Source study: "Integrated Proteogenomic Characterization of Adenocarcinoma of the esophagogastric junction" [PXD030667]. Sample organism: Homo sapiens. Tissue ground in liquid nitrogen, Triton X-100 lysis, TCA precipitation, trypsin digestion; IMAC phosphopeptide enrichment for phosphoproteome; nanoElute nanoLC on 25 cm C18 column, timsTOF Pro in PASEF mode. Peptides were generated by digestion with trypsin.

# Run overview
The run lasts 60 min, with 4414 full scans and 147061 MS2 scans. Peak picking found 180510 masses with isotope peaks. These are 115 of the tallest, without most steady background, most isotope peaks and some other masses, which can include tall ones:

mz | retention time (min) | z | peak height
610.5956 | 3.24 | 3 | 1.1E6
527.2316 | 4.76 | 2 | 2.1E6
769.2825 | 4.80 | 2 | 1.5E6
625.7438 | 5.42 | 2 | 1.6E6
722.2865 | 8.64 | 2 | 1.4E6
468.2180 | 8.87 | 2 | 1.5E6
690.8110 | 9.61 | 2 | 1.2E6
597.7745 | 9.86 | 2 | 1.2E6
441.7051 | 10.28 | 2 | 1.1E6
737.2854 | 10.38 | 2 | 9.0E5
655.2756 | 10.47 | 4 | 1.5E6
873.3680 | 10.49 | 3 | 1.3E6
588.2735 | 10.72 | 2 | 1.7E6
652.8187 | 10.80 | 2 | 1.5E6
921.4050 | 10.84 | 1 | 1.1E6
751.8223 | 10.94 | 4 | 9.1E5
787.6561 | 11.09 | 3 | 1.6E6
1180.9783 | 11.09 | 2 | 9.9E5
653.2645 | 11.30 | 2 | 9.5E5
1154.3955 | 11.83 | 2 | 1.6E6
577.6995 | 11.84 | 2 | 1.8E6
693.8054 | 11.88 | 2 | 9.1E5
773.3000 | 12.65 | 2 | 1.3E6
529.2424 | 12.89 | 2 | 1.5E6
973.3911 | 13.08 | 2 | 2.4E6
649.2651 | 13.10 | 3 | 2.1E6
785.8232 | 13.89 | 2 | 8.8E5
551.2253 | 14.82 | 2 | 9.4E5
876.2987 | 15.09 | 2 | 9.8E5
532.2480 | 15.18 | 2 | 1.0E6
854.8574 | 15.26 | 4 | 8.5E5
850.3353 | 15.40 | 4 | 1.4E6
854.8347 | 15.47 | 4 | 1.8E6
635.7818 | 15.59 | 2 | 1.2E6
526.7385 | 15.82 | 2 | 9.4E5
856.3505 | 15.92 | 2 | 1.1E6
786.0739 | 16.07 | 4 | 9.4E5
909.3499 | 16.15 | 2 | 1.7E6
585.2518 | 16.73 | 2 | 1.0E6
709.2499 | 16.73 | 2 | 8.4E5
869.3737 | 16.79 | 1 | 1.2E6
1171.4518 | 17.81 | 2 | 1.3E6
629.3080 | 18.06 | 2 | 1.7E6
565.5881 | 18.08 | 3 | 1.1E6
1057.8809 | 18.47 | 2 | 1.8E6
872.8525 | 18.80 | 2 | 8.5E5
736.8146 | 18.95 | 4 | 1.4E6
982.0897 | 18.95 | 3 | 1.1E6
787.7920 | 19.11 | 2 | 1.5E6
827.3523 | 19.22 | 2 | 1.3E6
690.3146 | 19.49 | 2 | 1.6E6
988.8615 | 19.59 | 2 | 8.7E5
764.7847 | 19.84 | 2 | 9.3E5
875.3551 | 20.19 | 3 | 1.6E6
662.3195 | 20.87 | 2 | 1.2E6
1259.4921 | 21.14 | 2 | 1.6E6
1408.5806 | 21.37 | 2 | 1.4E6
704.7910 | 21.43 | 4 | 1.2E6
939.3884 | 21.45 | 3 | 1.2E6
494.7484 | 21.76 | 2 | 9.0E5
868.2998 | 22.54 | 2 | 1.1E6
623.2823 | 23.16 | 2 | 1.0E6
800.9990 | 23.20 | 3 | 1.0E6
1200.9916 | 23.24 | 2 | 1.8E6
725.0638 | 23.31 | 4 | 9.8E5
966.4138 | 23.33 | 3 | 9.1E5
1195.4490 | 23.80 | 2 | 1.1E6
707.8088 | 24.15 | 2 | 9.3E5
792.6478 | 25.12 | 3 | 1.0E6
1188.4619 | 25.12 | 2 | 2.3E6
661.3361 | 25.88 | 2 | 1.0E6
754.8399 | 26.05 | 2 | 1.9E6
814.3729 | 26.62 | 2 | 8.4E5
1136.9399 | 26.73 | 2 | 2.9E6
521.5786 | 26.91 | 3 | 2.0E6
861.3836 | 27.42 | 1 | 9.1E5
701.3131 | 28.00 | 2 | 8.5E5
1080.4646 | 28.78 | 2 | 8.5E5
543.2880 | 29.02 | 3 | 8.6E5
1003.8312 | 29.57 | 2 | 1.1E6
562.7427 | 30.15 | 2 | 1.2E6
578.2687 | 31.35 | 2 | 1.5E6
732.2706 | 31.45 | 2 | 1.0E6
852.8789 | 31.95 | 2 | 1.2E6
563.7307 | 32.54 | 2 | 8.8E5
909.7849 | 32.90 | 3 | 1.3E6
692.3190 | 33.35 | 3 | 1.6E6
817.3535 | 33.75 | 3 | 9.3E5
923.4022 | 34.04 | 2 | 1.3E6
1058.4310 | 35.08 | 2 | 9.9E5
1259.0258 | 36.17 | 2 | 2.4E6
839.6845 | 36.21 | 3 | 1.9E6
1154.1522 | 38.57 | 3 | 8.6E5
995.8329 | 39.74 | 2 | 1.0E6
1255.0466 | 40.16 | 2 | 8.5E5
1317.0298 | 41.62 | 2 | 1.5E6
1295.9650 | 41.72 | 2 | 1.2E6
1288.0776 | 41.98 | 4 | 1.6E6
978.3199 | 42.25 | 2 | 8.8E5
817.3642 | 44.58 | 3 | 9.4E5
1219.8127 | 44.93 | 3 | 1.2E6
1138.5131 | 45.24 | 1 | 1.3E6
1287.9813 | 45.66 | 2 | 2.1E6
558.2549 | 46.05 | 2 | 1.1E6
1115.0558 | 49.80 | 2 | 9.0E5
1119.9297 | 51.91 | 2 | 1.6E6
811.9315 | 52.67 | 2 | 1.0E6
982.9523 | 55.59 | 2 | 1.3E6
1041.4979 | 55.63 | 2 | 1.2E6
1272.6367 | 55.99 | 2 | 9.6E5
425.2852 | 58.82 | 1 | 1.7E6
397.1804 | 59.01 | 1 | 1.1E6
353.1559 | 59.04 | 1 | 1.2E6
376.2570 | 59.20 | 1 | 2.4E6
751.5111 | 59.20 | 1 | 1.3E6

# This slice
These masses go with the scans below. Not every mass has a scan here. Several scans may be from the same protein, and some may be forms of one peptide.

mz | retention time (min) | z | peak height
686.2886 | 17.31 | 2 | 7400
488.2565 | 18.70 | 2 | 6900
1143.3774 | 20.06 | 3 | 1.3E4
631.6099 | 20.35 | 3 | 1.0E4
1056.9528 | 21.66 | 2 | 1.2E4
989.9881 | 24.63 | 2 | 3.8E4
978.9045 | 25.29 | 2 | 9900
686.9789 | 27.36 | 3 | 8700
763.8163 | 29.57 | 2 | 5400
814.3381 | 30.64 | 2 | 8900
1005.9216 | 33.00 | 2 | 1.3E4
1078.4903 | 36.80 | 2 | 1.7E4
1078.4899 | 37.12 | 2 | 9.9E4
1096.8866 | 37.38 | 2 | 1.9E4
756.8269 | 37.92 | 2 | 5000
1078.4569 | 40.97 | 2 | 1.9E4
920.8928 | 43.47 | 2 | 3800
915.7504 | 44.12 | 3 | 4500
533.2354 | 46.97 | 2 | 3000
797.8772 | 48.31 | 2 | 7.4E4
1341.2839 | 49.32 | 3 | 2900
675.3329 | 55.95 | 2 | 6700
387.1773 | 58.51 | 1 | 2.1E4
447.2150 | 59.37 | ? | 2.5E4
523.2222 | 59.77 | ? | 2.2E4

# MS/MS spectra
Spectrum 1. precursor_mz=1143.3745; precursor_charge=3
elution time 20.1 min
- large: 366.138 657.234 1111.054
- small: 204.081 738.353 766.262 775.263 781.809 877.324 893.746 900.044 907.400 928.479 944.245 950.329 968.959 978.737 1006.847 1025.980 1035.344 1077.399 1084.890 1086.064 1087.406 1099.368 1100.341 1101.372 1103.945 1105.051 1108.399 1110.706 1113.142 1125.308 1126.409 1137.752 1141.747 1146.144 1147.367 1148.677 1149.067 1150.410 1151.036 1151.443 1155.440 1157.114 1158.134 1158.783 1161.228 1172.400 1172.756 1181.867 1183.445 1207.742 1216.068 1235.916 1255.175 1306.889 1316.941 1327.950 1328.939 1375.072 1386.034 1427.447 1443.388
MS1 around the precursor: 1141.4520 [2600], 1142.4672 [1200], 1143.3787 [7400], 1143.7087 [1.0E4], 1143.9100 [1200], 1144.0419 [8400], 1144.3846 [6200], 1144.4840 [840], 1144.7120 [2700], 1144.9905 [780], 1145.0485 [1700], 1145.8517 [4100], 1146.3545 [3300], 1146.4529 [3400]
Potential peptides: unidentified

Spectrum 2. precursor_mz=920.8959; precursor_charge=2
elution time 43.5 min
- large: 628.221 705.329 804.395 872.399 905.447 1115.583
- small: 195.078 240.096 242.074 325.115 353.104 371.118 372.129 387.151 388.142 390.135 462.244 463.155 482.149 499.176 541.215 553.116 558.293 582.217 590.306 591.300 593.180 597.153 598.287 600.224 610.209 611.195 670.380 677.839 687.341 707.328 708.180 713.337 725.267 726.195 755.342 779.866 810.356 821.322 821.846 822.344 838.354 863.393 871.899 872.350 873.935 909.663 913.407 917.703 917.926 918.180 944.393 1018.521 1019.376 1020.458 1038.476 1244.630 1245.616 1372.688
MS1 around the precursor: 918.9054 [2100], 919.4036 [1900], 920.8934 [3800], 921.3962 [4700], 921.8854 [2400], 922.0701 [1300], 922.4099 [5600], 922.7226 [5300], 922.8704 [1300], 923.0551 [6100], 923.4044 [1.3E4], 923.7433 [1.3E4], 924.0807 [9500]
Potential peptides: {"S(+79.97)DGEQEPITVDQTWR": "99%"}
Protein: KAT8 regulatory NSL complex subunit 2 (KANSL2, Q9H9L4)
Assigned peaks: 462.244 (y3), 590.306 (y4), 705.329 (y5), 804.395 (y6), 905.447 (y7), 1018.521 (y8), 1115.583 (y9), 558.293 (y9^2), 1244.630 (y10), 1372.688 (y11), 779.866 (y13^2), 597.153 (b5), 726.195 (b6), 677.839 (y11-H2O^2), 242.074 (b3-H3PO4), 371.118 (b4-H3PO4), 499.176 (b5-H3PO4), 628.221 (b6-H3PO4), 708.180 (b6-H2O), 725.267 (b7-H3PO4), 838.354 (b8-H3PO4), 1019.376 (b9-H2O), 1038.476 (b10-H3PO4), 871.899 (parent-H3PO4^2), 387.151 (int EQE), 872.399 (parent-H3PO4^2 isotope)

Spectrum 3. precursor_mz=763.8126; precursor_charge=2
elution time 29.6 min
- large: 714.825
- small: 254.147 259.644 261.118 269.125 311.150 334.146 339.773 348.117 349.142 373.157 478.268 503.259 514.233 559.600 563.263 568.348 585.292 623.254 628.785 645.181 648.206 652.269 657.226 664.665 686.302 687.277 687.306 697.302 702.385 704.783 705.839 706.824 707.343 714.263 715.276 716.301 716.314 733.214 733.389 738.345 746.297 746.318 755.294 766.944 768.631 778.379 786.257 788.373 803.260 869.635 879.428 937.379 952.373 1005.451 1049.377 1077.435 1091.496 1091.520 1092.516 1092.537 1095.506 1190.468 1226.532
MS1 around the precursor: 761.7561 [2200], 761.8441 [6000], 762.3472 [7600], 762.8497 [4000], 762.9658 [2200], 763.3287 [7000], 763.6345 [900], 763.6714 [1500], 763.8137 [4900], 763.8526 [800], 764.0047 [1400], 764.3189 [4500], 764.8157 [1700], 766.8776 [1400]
Potential peptides: {"GPNS(+79.97)PDTANDGFVR": "70%", "something else": "30%"}
Protein: Heterogeneous nuclear ribonucleoprotein H (HNRNPH1, P31943) (or a close relative), if the peptide is right
Assigned peaks: 478.268 (y4), 707.343 (y6), 778.379 (y7), 879.428 (y8), 1091.520 (y10), 269.125 (b3), 648.206 (b6), 1049.377 (b10), 803.260 (b8-NH3), 714.825 (parent-H3PO4^2), 755.294 (parent-NH3^2), 1092.516 (y10 isotope)

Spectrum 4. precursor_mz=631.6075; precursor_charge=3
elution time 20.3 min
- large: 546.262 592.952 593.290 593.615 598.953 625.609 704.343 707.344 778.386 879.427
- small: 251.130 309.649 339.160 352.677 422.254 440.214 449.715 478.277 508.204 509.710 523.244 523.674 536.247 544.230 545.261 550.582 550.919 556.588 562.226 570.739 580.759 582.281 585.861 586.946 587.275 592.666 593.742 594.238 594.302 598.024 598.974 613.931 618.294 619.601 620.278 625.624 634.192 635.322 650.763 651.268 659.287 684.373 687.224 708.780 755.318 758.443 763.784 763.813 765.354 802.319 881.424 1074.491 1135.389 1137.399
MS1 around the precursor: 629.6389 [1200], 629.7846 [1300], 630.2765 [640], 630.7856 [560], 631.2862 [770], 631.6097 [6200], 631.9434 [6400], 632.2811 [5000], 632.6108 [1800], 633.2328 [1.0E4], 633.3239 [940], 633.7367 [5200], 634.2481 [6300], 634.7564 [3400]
Potential peptides: {"KHTGPNS(+79.97)PDTANDGFVR": "98%"}
Protein: Heterogeneous nuclear ribonucleoprotein H (HNRNPH1, P31943) (or a close relative)
Assigned peaks: 478.277 (y4), 593.290 (y5), 707.344 (y6), 778.386 (y7), 879.427 (y8), 440.214 (y8^2), 546.262 (y10^2), 763.813 (y14^2), 635.322 (b6), 802.319 (b7), 593.742 (b11^2), 650.763 (b12^2), 1074.491 (y10-NH3), 580.759 (y11-H3PO4^2), 755.318 (y14-NH3^2), 765.354 (y15-H3PO4^2), 618.294 (b6-NH3), 309.649 (b6-NH3^2), 704.343 (b7-H3PO4), 352.677 (b7-H3PO4^2), 659.287 (b13-H3PO4^2), 598.953 (parent-H3PO4^3), 625.609 (parent-H2O^3), 594.238 (b11^2 isotope)

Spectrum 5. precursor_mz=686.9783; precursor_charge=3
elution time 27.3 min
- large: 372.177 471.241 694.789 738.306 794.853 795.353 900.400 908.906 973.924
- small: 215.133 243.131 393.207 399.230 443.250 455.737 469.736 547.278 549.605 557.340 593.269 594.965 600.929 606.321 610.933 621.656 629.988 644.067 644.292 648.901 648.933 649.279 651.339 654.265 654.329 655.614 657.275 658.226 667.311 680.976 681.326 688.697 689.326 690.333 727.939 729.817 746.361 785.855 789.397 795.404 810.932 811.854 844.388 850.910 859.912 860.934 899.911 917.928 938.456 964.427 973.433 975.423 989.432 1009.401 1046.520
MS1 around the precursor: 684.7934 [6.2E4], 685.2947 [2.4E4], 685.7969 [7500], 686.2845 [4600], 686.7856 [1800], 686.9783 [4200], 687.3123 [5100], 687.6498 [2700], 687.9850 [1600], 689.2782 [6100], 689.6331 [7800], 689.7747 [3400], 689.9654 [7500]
Potential peptides: {"IEEVLSPEGS(+79.97)PSKS(+79.97)PSKK": "60%", "IEEVLSPEGS(+79.97)PS(+79.97)KSPSKK": "10%", "IEEVLSPEGS(+79.97)PSKSPS(+79.97)KK": "10%", "something else": "20%"}
Protein: Gamma-adducin (ADD3, Q9UEY8)
Assigned peaks (top candidate): 938.456 (y8), 469.736 (y8^2), 694.789 (y12^2), 738.306 (y13^2), 794.853 (y14^2), 844.388 (y15^2), 908.906 (y16^2), 973.433 (y17^2), 243.131 (b2), 372.177 (b3), 471.241 (b4), 689.326 (y13-H3PO4^2), 785.855 (y14-H2O^2), 795.404 (y15-H3PO4^2), 859.912 (y16-H3PO4^2), 899.911 (y16-H2O^2), 900.400 (y16-NH3^2), 964.427 (y17-H2O^2), 443.250 (a4), 654.329 (parent-H3PO4^3), 680.976 (parent-H2O^3), 795.353 (y14^2 isotope)

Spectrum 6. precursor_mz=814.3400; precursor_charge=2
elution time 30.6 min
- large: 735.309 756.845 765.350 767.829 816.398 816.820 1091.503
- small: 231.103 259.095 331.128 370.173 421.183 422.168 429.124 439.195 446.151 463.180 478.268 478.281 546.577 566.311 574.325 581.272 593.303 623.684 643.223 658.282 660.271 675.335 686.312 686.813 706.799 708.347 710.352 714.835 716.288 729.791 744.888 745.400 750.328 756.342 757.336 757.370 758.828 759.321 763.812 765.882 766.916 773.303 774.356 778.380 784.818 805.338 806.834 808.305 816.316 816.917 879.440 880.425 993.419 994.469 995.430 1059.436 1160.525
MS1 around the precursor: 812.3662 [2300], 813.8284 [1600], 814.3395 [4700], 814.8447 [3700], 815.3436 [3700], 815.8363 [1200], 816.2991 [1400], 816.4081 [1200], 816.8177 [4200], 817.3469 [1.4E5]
Compared with scan 4, this peptide measures about 265.14 Da lighter. Recurring here: that scan's y4, y5, y7, y8 and y14^2.
Potential peptides: {"TGPNS(+79.97)PDTANDGFVR": "99%"}
Protein: Heterogeneous nuclear ribonucleoprotein H (HNRNPH1, P31943) (or a close relative)
Assigned peaks: 478.281 (y4), 593.303 (y5), 778.380 (y7), 879.440 (y8), 994.469 (y9), 1091.503 (y10), 735.309 (y13^2), 763.812 (y14^2), 370.173 (b4), 1160.525 (y11-H3PO4), 686.312 (y13-H3PO4^2), 714.835 (y14-H3PO4^2), 439.195 (b5-H3PO4), 765.350 (parent-H3PO4^2), 805.338 (parent-H2O^2)

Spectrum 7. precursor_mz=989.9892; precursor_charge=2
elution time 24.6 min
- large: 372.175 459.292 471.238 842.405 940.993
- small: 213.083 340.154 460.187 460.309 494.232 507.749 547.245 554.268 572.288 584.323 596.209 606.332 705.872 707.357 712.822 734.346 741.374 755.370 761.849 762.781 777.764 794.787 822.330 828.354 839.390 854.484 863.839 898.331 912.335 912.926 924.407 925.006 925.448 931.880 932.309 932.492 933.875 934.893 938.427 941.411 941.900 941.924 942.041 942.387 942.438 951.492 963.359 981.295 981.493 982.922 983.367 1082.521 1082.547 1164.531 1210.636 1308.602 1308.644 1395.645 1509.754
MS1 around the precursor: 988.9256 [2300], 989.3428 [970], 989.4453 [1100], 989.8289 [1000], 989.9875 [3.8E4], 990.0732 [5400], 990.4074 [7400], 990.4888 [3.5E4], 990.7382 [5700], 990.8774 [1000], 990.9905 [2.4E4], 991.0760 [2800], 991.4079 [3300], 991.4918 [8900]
Potential peptides: {"IEEVLSPEGSPSKS(+79.97)PSKK": "60%", "IEEVLSPEGSPS(+79.97)KSPSKK": "15%", "IEEVLSPEGS(+79.97)PSKSPSKK": "15%"}
Protein: Gamma-adducin (ADD3, Q9UEY8)
Assigned peaks (top candidate): 459.292 (y4), 1082.521 (y10), 1308.602 (y12), 1395.645 (y13), 372.175 (b3), 471.238 (b4), 584.323 (b5), 1210.636 (y12-H3PO4), 705.872 (y14-H3PO4^2), 940.993 (parent-H3PO4^2), 981.493 (parent-NH3^2)

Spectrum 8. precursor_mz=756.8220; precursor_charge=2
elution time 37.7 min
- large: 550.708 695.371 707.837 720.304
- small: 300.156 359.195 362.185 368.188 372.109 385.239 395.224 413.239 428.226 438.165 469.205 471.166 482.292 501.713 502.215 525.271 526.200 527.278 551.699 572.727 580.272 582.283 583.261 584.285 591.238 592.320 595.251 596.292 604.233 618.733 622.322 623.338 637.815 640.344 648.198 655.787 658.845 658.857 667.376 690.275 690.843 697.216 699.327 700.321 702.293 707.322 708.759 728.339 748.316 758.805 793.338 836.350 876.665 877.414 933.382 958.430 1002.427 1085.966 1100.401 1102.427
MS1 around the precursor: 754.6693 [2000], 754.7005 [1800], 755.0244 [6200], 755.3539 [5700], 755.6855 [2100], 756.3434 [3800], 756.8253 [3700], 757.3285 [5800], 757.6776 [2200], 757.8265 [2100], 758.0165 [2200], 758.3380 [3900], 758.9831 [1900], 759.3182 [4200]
Potential peptides: {"LLGENS(+79.97)VPPS(+79.97)PSR": "85%", "LLGENS(+79.97)VPPSPS(+79.97)R": "5%"}
Protein: Transmembrane protein 176B (TMEM176B, Q3YBM2)
Assigned peaks (top candidate): 359.195 (y3), 526.200 (y4), 720.304 (y6), 1100.401 (y9), 550.708 (y9^2), 413.239 (b4), 527.278 (b5), 793.338 (b7), 428.226 (y4-H3PO4), 525.271 (y5-H3PO4), 622.322 (y6-H3PO4), 702.293 (y6-H2O), 1002.427 (y9-H3PO4), 501.713 (y9-H3PO4^2), 395.224 (b4-H2O), 596.292 (b6-H3PO4), 695.371 (b7-H3PO4), 385.239 (a4), 707.837 (parent-H3PO4^2), 748.316 (parent-NH3^2)

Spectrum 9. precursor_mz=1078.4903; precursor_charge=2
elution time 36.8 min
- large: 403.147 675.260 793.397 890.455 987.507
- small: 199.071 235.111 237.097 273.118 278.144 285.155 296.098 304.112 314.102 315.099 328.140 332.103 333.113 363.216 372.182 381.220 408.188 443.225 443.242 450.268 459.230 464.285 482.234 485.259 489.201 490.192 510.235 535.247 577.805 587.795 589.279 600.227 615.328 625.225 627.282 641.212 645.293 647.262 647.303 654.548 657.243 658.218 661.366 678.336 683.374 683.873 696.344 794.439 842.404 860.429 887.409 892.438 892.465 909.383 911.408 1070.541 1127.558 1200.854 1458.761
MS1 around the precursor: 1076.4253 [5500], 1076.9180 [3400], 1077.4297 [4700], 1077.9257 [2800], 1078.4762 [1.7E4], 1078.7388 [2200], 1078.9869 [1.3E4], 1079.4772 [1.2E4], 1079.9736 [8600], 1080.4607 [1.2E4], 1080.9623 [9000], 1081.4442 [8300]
Potential peptides: {"(+42.01)-SSDASQGVITT(+79.97)PPPPSMPHK": "90%", "(+42.01)-SSDASQGVIT(+79.97)TPPPPSMPHK": "5%"}
Protein: Gamma-adducin (ADD3, Q9UEY8)
Assigned peaks (top candidate): 381.220 (y3), 696.344 (y6), 793.397 (y7), 890.455 (y8), 987.507 (y9), 332.103 (b3), 403.147 (b4), 675.260 (b7), 887.409 (b9), 363.216 (y3-H2O), 678.336 (y6-H2O), 1070.541 (y10-H3PO4), 199.071 (b2-H2O), 314.102 (b3-H2O), 600.227 (b6-H2O), 657.243 (b7-H2O), 304.112 (a3), 647.262 (a7), 273.118 (int SQG), 285.155 (int QGV), 510.235 (int PPPSM)

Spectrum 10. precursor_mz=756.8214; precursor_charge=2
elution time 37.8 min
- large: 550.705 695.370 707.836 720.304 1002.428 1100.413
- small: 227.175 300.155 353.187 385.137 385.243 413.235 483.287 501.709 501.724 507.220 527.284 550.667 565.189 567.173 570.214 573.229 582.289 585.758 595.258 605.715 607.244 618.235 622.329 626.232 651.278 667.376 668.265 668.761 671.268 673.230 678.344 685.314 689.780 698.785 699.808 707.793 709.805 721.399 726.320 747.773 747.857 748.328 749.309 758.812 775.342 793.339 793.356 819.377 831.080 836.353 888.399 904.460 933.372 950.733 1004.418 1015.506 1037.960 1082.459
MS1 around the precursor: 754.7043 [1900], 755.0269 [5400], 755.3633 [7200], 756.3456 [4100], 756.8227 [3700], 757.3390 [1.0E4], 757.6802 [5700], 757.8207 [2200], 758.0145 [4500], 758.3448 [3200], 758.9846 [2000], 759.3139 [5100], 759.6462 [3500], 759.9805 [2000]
Same precursor as scan 8 and at about the same time. Recurring here: that scan's b4, b5, b7, y6, y9 and y9^2.
Potential peptides: {"LLGENS(+79.97)VPPS(+79.97)PSR": "60%", "LLGENS(+79.97)VPPSPS(+79.97)R": "25%"}
Protein: Transmembrane protein 176B (TMEM176B, Q3YBM2)
Assigned peaks (top candidate): 720.304 (y6), 819.377 (y7), 1100.413 (y9), 550.705 (y9^2), 227.175 (b2), 413.235 (b4), 527.284 (b5), 793.356 (b7), 622.329 (y6-H3PO4), 721.399 (y7-H3PO4), 888.399 (y8-H3PO4), 1002.428 (y9-H3PO4), 501.724 (y9-H3PO4^2), 695.370 (b7-H3PO4), 775.342 (b7-H2O), 385.243 (a4), 707.836 (parent-H3PO4^2), 748.328 (parent-NH3^2), 300.155 (int LGE)

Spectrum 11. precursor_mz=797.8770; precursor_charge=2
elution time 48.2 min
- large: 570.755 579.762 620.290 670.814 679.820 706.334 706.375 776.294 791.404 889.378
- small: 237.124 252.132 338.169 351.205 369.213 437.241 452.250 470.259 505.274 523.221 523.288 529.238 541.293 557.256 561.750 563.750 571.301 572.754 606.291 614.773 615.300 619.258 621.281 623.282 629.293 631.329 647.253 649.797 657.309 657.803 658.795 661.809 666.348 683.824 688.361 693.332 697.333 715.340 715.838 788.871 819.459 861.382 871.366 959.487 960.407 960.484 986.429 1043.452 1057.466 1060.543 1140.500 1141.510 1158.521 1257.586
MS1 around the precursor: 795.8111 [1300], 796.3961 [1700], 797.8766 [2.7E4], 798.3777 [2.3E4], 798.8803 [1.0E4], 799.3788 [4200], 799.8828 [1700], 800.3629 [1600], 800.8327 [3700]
Potential peptides: {"HKS(+79.97)DVEIPATVTAF": "99%"}
Protein: Gamma-adducin (ADD3, Q9UEY8)
Assigned peaks: 237.124 (y2), 338.169 (y3), 437.241 (y4), 706.375 (y7), 819.459 (y8), 647.253 (b5), 776.294 (b6), 889.378 (b7), 986.429 (b8), 1057.466 (b9), 529.238 (b9^2), 1158.521 (b10), 579.762 (b10^2), 1257.586 (b11), 629.293 (b11^2), 679.820 (b12^2), 715.340 (b13^2), 688.361 (y7-H2O), 791.404 (b7-H3PO4), 871.366 (b7-H2O), 959.487 (b9-H3PO4), 1060.543 (b10-H3PO4), 1140.500 (b10-H2O), 1141.510 (b10-NH3), 570.755 (b10-H2O^2), 620.290 (b11-H2O^2), 670.814 (b12-H2O^2), 666.348 (b13-H3PO4^2), 706.334 (b13-H2O^2), 619.258 (a5), 861.382 (a7), 788.871 (parent-H2O^2), 369.213 (int PATV), 470.259 (int PATVT), 715.838 (b13^2 isotope), 960.484 (b9-H3PO4 isotope)

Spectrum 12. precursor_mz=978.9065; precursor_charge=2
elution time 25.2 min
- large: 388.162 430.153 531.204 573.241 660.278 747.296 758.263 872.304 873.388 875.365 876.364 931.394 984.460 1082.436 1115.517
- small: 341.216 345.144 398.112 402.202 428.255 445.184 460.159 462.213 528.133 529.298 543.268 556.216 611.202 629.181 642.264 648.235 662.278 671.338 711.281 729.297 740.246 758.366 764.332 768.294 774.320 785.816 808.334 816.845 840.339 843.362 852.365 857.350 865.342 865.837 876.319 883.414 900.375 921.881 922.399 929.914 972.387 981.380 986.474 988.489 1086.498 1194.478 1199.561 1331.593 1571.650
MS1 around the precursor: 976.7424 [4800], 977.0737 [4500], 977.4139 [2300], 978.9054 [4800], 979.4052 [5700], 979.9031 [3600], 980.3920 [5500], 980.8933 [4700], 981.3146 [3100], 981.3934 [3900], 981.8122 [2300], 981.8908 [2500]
Potential peptides: {"NLC(+57.02)GQSSQPLNEEGS(+79.97)EK": "99%"}
Protein: Transmembrane protein 176B (TMEM176B, Q3YBM2)
Assigned peaks: 758.263 (y6), 872.304 (y7), 1082.436 (y9), 865.342 (y15^2), 921.881 (y16^2), 388.162 (b3), 445.184 (b4), 573.241 (b5), 660.278 (b6), 747.296 (b7), 875.365 (b8), 1199.561 (b11), 402.202 (y4-H3PO4), 611.202 (y5-H2O), 740.246 (y6-H2O), 774.320 (y7-H3PO4), 984.460 (y9-H3PO4), 556.216 (b5-NH3), 642.264 (b6-H2O), 729.297 (b7-H2O), 857.350 (b8-H2O), 929.914 (parent-H3PO4^2), 430.153 (int NEEG), 865.837 (y15^2 isotope), 876.364 (b8 isotope)

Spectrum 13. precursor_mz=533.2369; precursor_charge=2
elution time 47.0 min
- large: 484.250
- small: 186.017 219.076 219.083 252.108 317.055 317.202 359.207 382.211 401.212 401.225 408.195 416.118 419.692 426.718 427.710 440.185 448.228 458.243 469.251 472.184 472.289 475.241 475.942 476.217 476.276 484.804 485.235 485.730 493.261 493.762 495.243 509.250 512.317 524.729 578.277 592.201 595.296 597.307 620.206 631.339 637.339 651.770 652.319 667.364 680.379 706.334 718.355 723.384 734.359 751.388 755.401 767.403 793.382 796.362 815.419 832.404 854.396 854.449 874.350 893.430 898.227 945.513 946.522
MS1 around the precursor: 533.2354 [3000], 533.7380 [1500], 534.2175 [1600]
Potential peptides: not identified

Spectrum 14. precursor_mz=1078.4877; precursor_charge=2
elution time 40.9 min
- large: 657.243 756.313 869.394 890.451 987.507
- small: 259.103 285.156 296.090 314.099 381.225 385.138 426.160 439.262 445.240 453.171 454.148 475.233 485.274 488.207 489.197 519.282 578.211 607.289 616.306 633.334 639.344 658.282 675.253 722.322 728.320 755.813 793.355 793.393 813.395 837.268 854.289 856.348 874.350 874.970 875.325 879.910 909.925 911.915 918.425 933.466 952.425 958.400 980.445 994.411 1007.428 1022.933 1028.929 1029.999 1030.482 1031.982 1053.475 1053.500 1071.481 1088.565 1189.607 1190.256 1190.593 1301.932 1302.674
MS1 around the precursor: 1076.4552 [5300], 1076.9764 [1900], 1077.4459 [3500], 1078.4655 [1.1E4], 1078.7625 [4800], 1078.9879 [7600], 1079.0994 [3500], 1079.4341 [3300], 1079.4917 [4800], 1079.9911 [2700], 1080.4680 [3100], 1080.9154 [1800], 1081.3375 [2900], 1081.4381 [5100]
The same precursor as scan 9, but 4 min later. A modification may sit on another residue here, which would move the fragments between the two sites. Recurring here: scan 9's y3, y7, y8 and y9.
Potential peptides: {"(+42.01)-S(+79.97)SDASQGVITTPPPPSMPHK": "95%"}
Protein: Gamma-adducin (ADD3, Q9UEY8)
Assigned peaks: 381.225 (y3), 793.393 (y7), 890.451 (y8), 987.507 (y9), 1088.565 (y10), 1189.607 (y11), 1302.674 (y12), 854.289 (b8), 314.099 (b3-H3PO4), 385.138 (b4-H3PO4), 657.243 (b7-H3PO4), 756.313 (b8-H3PO4), 837.268 (b8-NH3), 869.394 (b9-H3PO4), 1071.481 (b11-H3PO4), 285.156 (int QGV), 607.289 (int PPPPSM)

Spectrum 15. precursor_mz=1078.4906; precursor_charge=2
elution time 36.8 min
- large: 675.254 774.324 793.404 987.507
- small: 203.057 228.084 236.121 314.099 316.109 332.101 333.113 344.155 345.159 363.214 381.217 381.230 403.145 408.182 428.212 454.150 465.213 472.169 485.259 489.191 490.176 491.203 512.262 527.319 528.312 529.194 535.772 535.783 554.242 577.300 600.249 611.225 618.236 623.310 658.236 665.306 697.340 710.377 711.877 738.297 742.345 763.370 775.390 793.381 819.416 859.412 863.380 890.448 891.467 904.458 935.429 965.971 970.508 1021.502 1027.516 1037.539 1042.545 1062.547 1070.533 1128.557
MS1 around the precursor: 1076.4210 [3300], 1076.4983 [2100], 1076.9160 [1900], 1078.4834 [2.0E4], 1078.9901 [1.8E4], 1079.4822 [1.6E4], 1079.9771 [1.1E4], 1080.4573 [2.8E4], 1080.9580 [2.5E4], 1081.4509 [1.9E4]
The same precursor as scan 9 and at about the same time. Shared peaks include scan 9's b4, b7, y7, y8 and y9.
Potential peptides: {"(+42.01)-SSDASQGVITT(+79.97)PPPPSMPHK": "98%"}
Protein: Gamma-adducin (ADD3, Q9UEY8)
Assigned peaks: 512.262 (y4), 793.404 (y7), 890.448 (y8), 987.507 (y9), 403.145 (b4), 490.176 (b5), 618.236 (b6), 675.254 (b7), 774.324 (b8), 363.214 (y3-H2O), 775.390 (y7-H2O), 1070.533 (y10-H3PO4), 535.772 (y10-H3PO4^2), 314.099 (b3-H2O), 472.169 (b5-H2O), 658.236 (b7-NH3), 344.155 (int ASQG)

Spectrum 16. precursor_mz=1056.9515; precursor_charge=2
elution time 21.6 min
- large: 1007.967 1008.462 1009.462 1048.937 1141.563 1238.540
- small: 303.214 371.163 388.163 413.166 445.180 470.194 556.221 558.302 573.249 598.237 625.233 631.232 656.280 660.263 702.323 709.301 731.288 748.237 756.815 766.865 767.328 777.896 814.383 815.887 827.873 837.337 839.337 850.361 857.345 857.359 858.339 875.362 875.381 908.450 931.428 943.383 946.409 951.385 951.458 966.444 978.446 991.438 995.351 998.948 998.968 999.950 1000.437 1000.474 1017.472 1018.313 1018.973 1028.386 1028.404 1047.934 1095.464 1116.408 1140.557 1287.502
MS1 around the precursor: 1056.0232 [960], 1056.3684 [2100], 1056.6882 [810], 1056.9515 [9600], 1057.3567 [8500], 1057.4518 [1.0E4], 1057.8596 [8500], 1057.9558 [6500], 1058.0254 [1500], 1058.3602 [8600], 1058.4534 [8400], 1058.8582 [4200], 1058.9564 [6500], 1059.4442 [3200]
Compared with scan 12, the neutral mass is about 156.09 Da heavier. Recurring here: scan 12's b3, b4, b5 and b8. Moved by the same mass, divided by the ion's charge: that scan's y7 to 1028.404 (y8 here), y9 to 1238.540 (y10 here), y15^2 to 943.383 (y16^2 here).
Potential peptides: {"NLC(+57.02)GQSSQPLNEEGS(+79.97)EKR": "99%"}
Protein: Transmembrane protein 176B (TMEM176B, Q3YBM2)
Assigned peaks: 303.214 (y2), 656.280 (y5), 1028.404 (y8), 1238.540 (y10), 943.383 (y16^2), 999.950 (y17^2), 388.163 (b3), 445.180 (b4), 573.249 (b5), 875.362 (b8), 558.302 (y5-H3PO4), 1140.557 (y10-H3PO4), 814.383 (y15-H3PO4^2), 991.438 (y17-NH3^2), 556.221 (b5-NH3), 857.359 (b8-H2O), 858.339 (b8-NH3), 1007.967 (parent-H3PO4^2), 1047.934 (parent-H2O^2), 1008.462 (parent-H3PO4^2 isotope), 1141.563 (y10-H3PO4 isotope)

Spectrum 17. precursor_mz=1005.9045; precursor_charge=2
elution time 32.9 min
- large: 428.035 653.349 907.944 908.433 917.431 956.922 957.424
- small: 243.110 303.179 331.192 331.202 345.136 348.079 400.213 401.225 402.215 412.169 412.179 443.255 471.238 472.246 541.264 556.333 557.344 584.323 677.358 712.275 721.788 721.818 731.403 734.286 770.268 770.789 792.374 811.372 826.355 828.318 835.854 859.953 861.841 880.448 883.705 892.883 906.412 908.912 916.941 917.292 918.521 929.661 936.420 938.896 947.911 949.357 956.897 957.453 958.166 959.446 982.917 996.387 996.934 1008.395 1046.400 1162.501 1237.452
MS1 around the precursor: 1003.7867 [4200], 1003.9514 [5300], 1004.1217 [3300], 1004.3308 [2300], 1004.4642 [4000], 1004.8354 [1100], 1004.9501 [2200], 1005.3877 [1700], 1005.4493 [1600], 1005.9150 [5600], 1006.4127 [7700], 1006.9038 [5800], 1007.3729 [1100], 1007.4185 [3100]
Potential peptides: {"IEEVLS(+79.97)PEGS(+79.97)PSKS(+79.97)PSK": "40%", "IEEVLS(+79.97)PEGSPS(+79.97)KS(+79.97)PSK": "35%", "something else": "25%"}
Protein: Gamma-adducin (ADD3, Q9UEY8), if the peptide is right
Assigned peaks (top candidate): 331.202 (y3), 770.789 (y13^2), 949.357 (y16^2), 471.238 (b4), 584.323 (b5), 400.213 (y4-H3PO4), 792.374 (y7-H2O), 936.420 (y9-H3PO4), 1162.501 (y11-H3PO4), 721.788 (y13-H3PO4^2), 835.854 (y15-H3PO4^2), 653.349 (b6-H3PO4), 956.922 (parent-H3PO4^2), 957.424 (parent-H3PO4^2 isotope)

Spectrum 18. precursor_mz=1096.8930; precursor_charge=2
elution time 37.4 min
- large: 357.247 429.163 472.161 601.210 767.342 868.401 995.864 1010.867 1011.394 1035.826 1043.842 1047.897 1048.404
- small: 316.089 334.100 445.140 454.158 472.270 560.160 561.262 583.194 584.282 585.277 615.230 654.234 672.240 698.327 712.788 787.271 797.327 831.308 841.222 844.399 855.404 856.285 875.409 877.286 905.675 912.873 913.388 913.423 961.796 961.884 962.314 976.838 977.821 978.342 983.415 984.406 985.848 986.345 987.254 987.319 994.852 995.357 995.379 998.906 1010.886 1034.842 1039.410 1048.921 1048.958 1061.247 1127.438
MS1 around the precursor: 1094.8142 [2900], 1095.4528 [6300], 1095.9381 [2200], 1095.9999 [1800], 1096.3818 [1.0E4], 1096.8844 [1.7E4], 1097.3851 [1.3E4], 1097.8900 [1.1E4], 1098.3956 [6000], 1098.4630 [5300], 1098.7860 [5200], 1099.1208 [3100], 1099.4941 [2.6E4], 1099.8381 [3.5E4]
Potential peptides: {"GDPDSEADS(+79.97)IDS(+79.97)DQEDPLK": "99%"}
Protein: KAT8 regulatory NSL complex subunit 2 (KANSL2, Q9H9L4)
Assigned peaks: 357.247 (y3), 472.270 (y4), 844.399 (y7), 1011.394 (y8), 1010.867 (y17^2), 472.161 (b5), 601.210 (b6), 672.240 (b7), 787.271 (b8), 584.282 (y5-NH3), 913.423 (y8-H3PO4), 961.884 (y17-H3PO4^2), 454.158 (b5-H2O), 583.194 (b6-H2O), 654.234 (b7-H2O), 856.285 (b9-H3PO4), 1047.897 (parent-H3PO4^2), 1048.404 (parent-H3PO4^2 isotope)

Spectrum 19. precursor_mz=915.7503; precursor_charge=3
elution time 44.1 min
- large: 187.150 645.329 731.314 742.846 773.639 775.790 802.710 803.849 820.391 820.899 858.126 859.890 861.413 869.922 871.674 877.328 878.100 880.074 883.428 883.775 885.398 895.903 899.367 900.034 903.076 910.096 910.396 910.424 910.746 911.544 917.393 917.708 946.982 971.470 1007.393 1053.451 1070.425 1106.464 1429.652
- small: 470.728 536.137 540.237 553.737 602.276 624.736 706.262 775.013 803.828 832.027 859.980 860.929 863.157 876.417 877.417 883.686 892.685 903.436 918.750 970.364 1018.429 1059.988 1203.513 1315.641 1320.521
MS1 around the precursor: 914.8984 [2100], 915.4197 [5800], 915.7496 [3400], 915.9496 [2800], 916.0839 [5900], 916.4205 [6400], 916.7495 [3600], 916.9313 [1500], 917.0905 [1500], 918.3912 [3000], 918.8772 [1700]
Potential peptides: {"RYSDKY(+79.97)NVPISSDIAQNQEFYK": "45%", "RY(+79.97)SDKYNVPISSDIAQNQEFYK": "15%", "something else": "40%"}
Protein: Isoform 7 of Forkhead box protein P1 (FOXP1, Q9H334-7), if the peptide is right
Assigned peaks (top candidate): 1429.652 (y12), 820.391 (y14^2), 869.922 (y15^2), 1007.393 (b7), 1106.464 (b8), 553.737 (b8^2), 1203.513 (b9), 859.890 (b14^2), 860.929 (y15-H2O^2), 861.413 (y15-NH3^2)

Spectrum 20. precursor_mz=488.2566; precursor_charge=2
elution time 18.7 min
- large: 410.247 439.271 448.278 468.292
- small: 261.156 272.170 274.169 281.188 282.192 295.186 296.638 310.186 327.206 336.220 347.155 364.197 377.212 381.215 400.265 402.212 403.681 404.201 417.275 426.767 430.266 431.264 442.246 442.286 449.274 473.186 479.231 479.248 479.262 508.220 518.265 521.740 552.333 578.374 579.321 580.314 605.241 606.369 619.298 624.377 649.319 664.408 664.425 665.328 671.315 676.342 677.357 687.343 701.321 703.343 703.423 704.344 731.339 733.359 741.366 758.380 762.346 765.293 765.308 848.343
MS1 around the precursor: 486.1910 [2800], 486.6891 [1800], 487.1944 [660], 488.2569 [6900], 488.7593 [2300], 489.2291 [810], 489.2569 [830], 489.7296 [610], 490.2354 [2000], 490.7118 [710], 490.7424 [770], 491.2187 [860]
Potential peptides: {"GRIT(+79.97)PVPR": "80%", "something else": "20%"}
Protein: KAT8 regulatory NSL complex subunit 2 (KANSL2, Q9H9L4), if the peptide is right
Assigned peaks: 272.170 (y2), 468.292 (y4), 649.319 (y5), 327.206 (b3), 508.220 (b4), 704.344 (b6), 664.408 (y6-H3PO4), 310.186 (b3-NH3), 410.247 (b4-H3PO4), 606.369 (b6-H3PO4), 703.423 (b7-H3PO4), 439.271 (parent-H3PO4^2), 479.248 (parent-H2O^2)

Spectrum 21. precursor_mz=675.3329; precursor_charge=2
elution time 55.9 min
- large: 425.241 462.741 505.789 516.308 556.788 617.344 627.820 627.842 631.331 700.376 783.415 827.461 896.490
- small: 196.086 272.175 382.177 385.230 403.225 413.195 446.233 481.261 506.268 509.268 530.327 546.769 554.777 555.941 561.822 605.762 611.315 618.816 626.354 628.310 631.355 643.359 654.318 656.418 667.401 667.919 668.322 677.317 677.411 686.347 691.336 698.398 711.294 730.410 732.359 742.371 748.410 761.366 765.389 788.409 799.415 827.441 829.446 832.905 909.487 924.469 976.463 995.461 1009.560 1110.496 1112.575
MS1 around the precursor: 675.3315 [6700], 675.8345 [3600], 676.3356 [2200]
Potential peptides: {"EILS(+79.97)PVDIIDR": "99%"}
Protein: Phospholipid phosphatase 3 (PLPP3, O14495)
Assigned peaks: 403.225 (y3), 516.308 (y4), 631.331 (y5), 730.410 (y6), 827.461 (y7), 896.490 (y8-H3PO4), 976.463 (y8-H2O), 1009.560 (y9-H3PO4), 561.822 (y10-H3PO4^2), 425.241 (b4-H3PO4), 626.354 (parent-H3PO4^2)

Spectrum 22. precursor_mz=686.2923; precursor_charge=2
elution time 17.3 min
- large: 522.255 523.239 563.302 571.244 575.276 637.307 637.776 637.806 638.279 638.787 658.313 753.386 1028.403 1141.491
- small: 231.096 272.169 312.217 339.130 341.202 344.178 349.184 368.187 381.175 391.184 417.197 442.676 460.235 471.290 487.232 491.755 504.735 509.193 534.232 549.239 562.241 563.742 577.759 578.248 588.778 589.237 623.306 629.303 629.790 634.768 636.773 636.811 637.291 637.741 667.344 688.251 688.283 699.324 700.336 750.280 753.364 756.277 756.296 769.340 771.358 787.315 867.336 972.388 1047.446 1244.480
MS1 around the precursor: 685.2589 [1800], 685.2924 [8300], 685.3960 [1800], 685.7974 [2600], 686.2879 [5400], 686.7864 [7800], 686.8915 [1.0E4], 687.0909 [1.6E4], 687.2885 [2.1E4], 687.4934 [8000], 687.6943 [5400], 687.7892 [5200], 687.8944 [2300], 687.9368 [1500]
Potential peptides: {"TELGSQT(+79.97)PESSR": "99%"}
Protein: KAT8 regulatory NSL complex subunit 2 (KANSL2, Q9H9L4)
Assigned peaks: 349.184 (y3), 575.276 (y5), 756.296 (y6), 442.676 (y7^2), 1028.403 (y9), 1141.491 (y10), 571.244 (y10^2), 231.096 (b2), 344.178 (b3), 658.313 (y6-H3PO4), 867.336 (y7-NH3), 522.255 (y10-H3PO4^2), 562.241 (y10-H2O^2), 699.324 (b7-H3PO4), 637.307 (parent-H3PO4^2)

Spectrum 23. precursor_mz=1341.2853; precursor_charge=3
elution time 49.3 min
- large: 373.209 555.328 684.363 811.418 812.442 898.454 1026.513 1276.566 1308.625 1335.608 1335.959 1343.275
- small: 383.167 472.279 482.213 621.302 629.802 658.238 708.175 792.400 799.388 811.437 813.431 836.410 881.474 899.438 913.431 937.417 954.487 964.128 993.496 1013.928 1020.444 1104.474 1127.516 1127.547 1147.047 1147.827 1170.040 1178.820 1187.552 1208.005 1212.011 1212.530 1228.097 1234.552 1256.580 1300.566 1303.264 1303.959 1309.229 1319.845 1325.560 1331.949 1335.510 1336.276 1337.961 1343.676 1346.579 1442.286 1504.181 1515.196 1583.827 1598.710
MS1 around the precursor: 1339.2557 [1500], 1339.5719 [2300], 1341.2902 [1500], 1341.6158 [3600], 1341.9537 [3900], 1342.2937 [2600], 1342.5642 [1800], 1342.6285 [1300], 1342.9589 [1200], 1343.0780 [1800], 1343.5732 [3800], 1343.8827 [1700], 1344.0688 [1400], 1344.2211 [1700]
Potential peptides: {"KQQGLEDAEQELLSDDASSVSQIQS(+79.97)QTQSPQNVPEK": "40%", "KQQGLEDAEQELLS(+79.97)DDASSVSQIQSQTQSPQNVPEK": "15%", "KQQGLEDAEQELLSDDASS(+79.97)VSQIQSQTQSPQNVPEK": "10%", "KQQGLEDAEQELLSDDASSVS(+79.97)QIQSQTQSPQNVPEK": "10%", "something else": "25%"}
Protein: Gamma-adducin (ADD3, Q9UEY8), if the peptide is right
Assigned peaks (top candidate): 373.209 (y3), 472.279 (y4), 811.437 (y7), 898.454 (y8), 1026.513 (y9), 555.328 (b5), 684.363 (b6), 799.388 (b7), 1127.547 (b10), 1256.580 (b11), 1228.097 (b23-NH3^2), 1308.625 (parent-H3PO4^3), 1335.608 (parent-NH3^3)

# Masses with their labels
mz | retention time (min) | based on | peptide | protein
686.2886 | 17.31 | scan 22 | TELGSQT(+79.97)PESSR | KANSL2
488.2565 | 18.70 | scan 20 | GRIT(+79.97)PVPR (uncertain) | KANSL2, if the peptide is right
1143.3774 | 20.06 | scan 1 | unlabelled | -
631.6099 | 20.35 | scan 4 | KHTGPNS(+79.97)PDTANDGFVR | HNRNPH1 (or a close relative)
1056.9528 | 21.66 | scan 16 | NLC(+57.02)GQSSQPLNEEGS(+79.97)EKR | TMEM176B
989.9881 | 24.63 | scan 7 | IEEVLSPEGSPSKS(+79.97)PSKK (site uncertain) | ADD3
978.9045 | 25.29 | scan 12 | NLC(+57.02)GQSSQPLNEEGS(+79.97)EK | TMEM176B
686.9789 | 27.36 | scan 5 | IEEVLSPEGS(+79.97)PSKS(+79.97)PSKK (site uncertain) | ADD3
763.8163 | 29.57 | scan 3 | GPNS(+79.97)PDTANDGFVR (uncertain) | HNRNPH1 (or a close relative), if the peptide is right
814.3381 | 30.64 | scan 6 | TGPNS(+79.97)PDTANDGFVR | HNRNPH1 (or a close relative)
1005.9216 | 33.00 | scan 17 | IEEVLS(+79.97)PEGS(+79.97)PSKS(+79.97)PSK (only a guess) | ADD3, if the peptide is right
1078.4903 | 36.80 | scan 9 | (+42.01)-SSDASQGVITT(+79.97)PPPPSMPHK (site uncertain) | ADD3
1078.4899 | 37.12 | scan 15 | (+42.01)-SSDASQGVITT(+79.97)PPPPSMPHK | ADD3
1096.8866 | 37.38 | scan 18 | GDPDSEADS(+79.97)IDS(+79.97)DQEDPLK | KANSL2
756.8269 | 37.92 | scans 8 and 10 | LLGENS(+79.97)VPPS(+79.97)PSR (site uncertain) | TMEM176B
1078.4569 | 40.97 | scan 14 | (+42.01)-S(+79.97)SDASQGVITTPPPPSMPHK | ADD3
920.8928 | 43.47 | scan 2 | S(+79.97)DGEQEPITVDQTWR | KANSL2
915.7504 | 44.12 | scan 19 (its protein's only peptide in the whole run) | RYSDKY(+79.97)NVPISSDIAQNQEFYK (only a guess) | FOXP1, if the peptide is right (rests on one peptide)
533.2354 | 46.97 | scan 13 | unlabelled | -
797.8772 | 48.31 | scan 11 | HKS(+79.97)DVEIPATVTAF | ADD3
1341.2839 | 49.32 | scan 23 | KQQGLEDAEQELLSDDASSVSQIQS(+79.97)QTQSPQNVPEK (only a guess) | ADD3, if the peptide is right
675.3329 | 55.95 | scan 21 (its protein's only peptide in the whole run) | EILS(+79.97)PVDIIDR | PLPP3 (rests on one peptide)
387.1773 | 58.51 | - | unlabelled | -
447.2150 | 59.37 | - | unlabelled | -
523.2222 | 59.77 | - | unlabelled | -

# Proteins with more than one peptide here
- Scans 2, 18 and 22: 3 peptides of KAT8 regulatory NSL complex subunit 2 (KANSL2, Q9H9L4). These scans cover residues 125-136 and 149-182 of its 492 residues. Scan 20 may belong here too.
- Scans 4 and 6: 2 peptides of Heterogeneous nuclear ribonucleoprotein H (HNRNPH1, P31943). These scans cover residues 98-114 of its 449 residues. Each could also come from a close relative. Scan 3 may belong here too.
- Scans 5, 7, 9, 11, 14 and 15: 3 peptides of Gamma-adducin (ADD3, Q9UEY8). These scans cover residues 2-21, 400-413 and 668-685 of its 706 residues. Scans 17 and 23 may belong here too.
- Scans 8, 10, 12 and 16: 3 peptides of Transmembrane protein 176B (TMEM176B, Q3YBM2). These scans cover residues 231-261 of its 270 residues.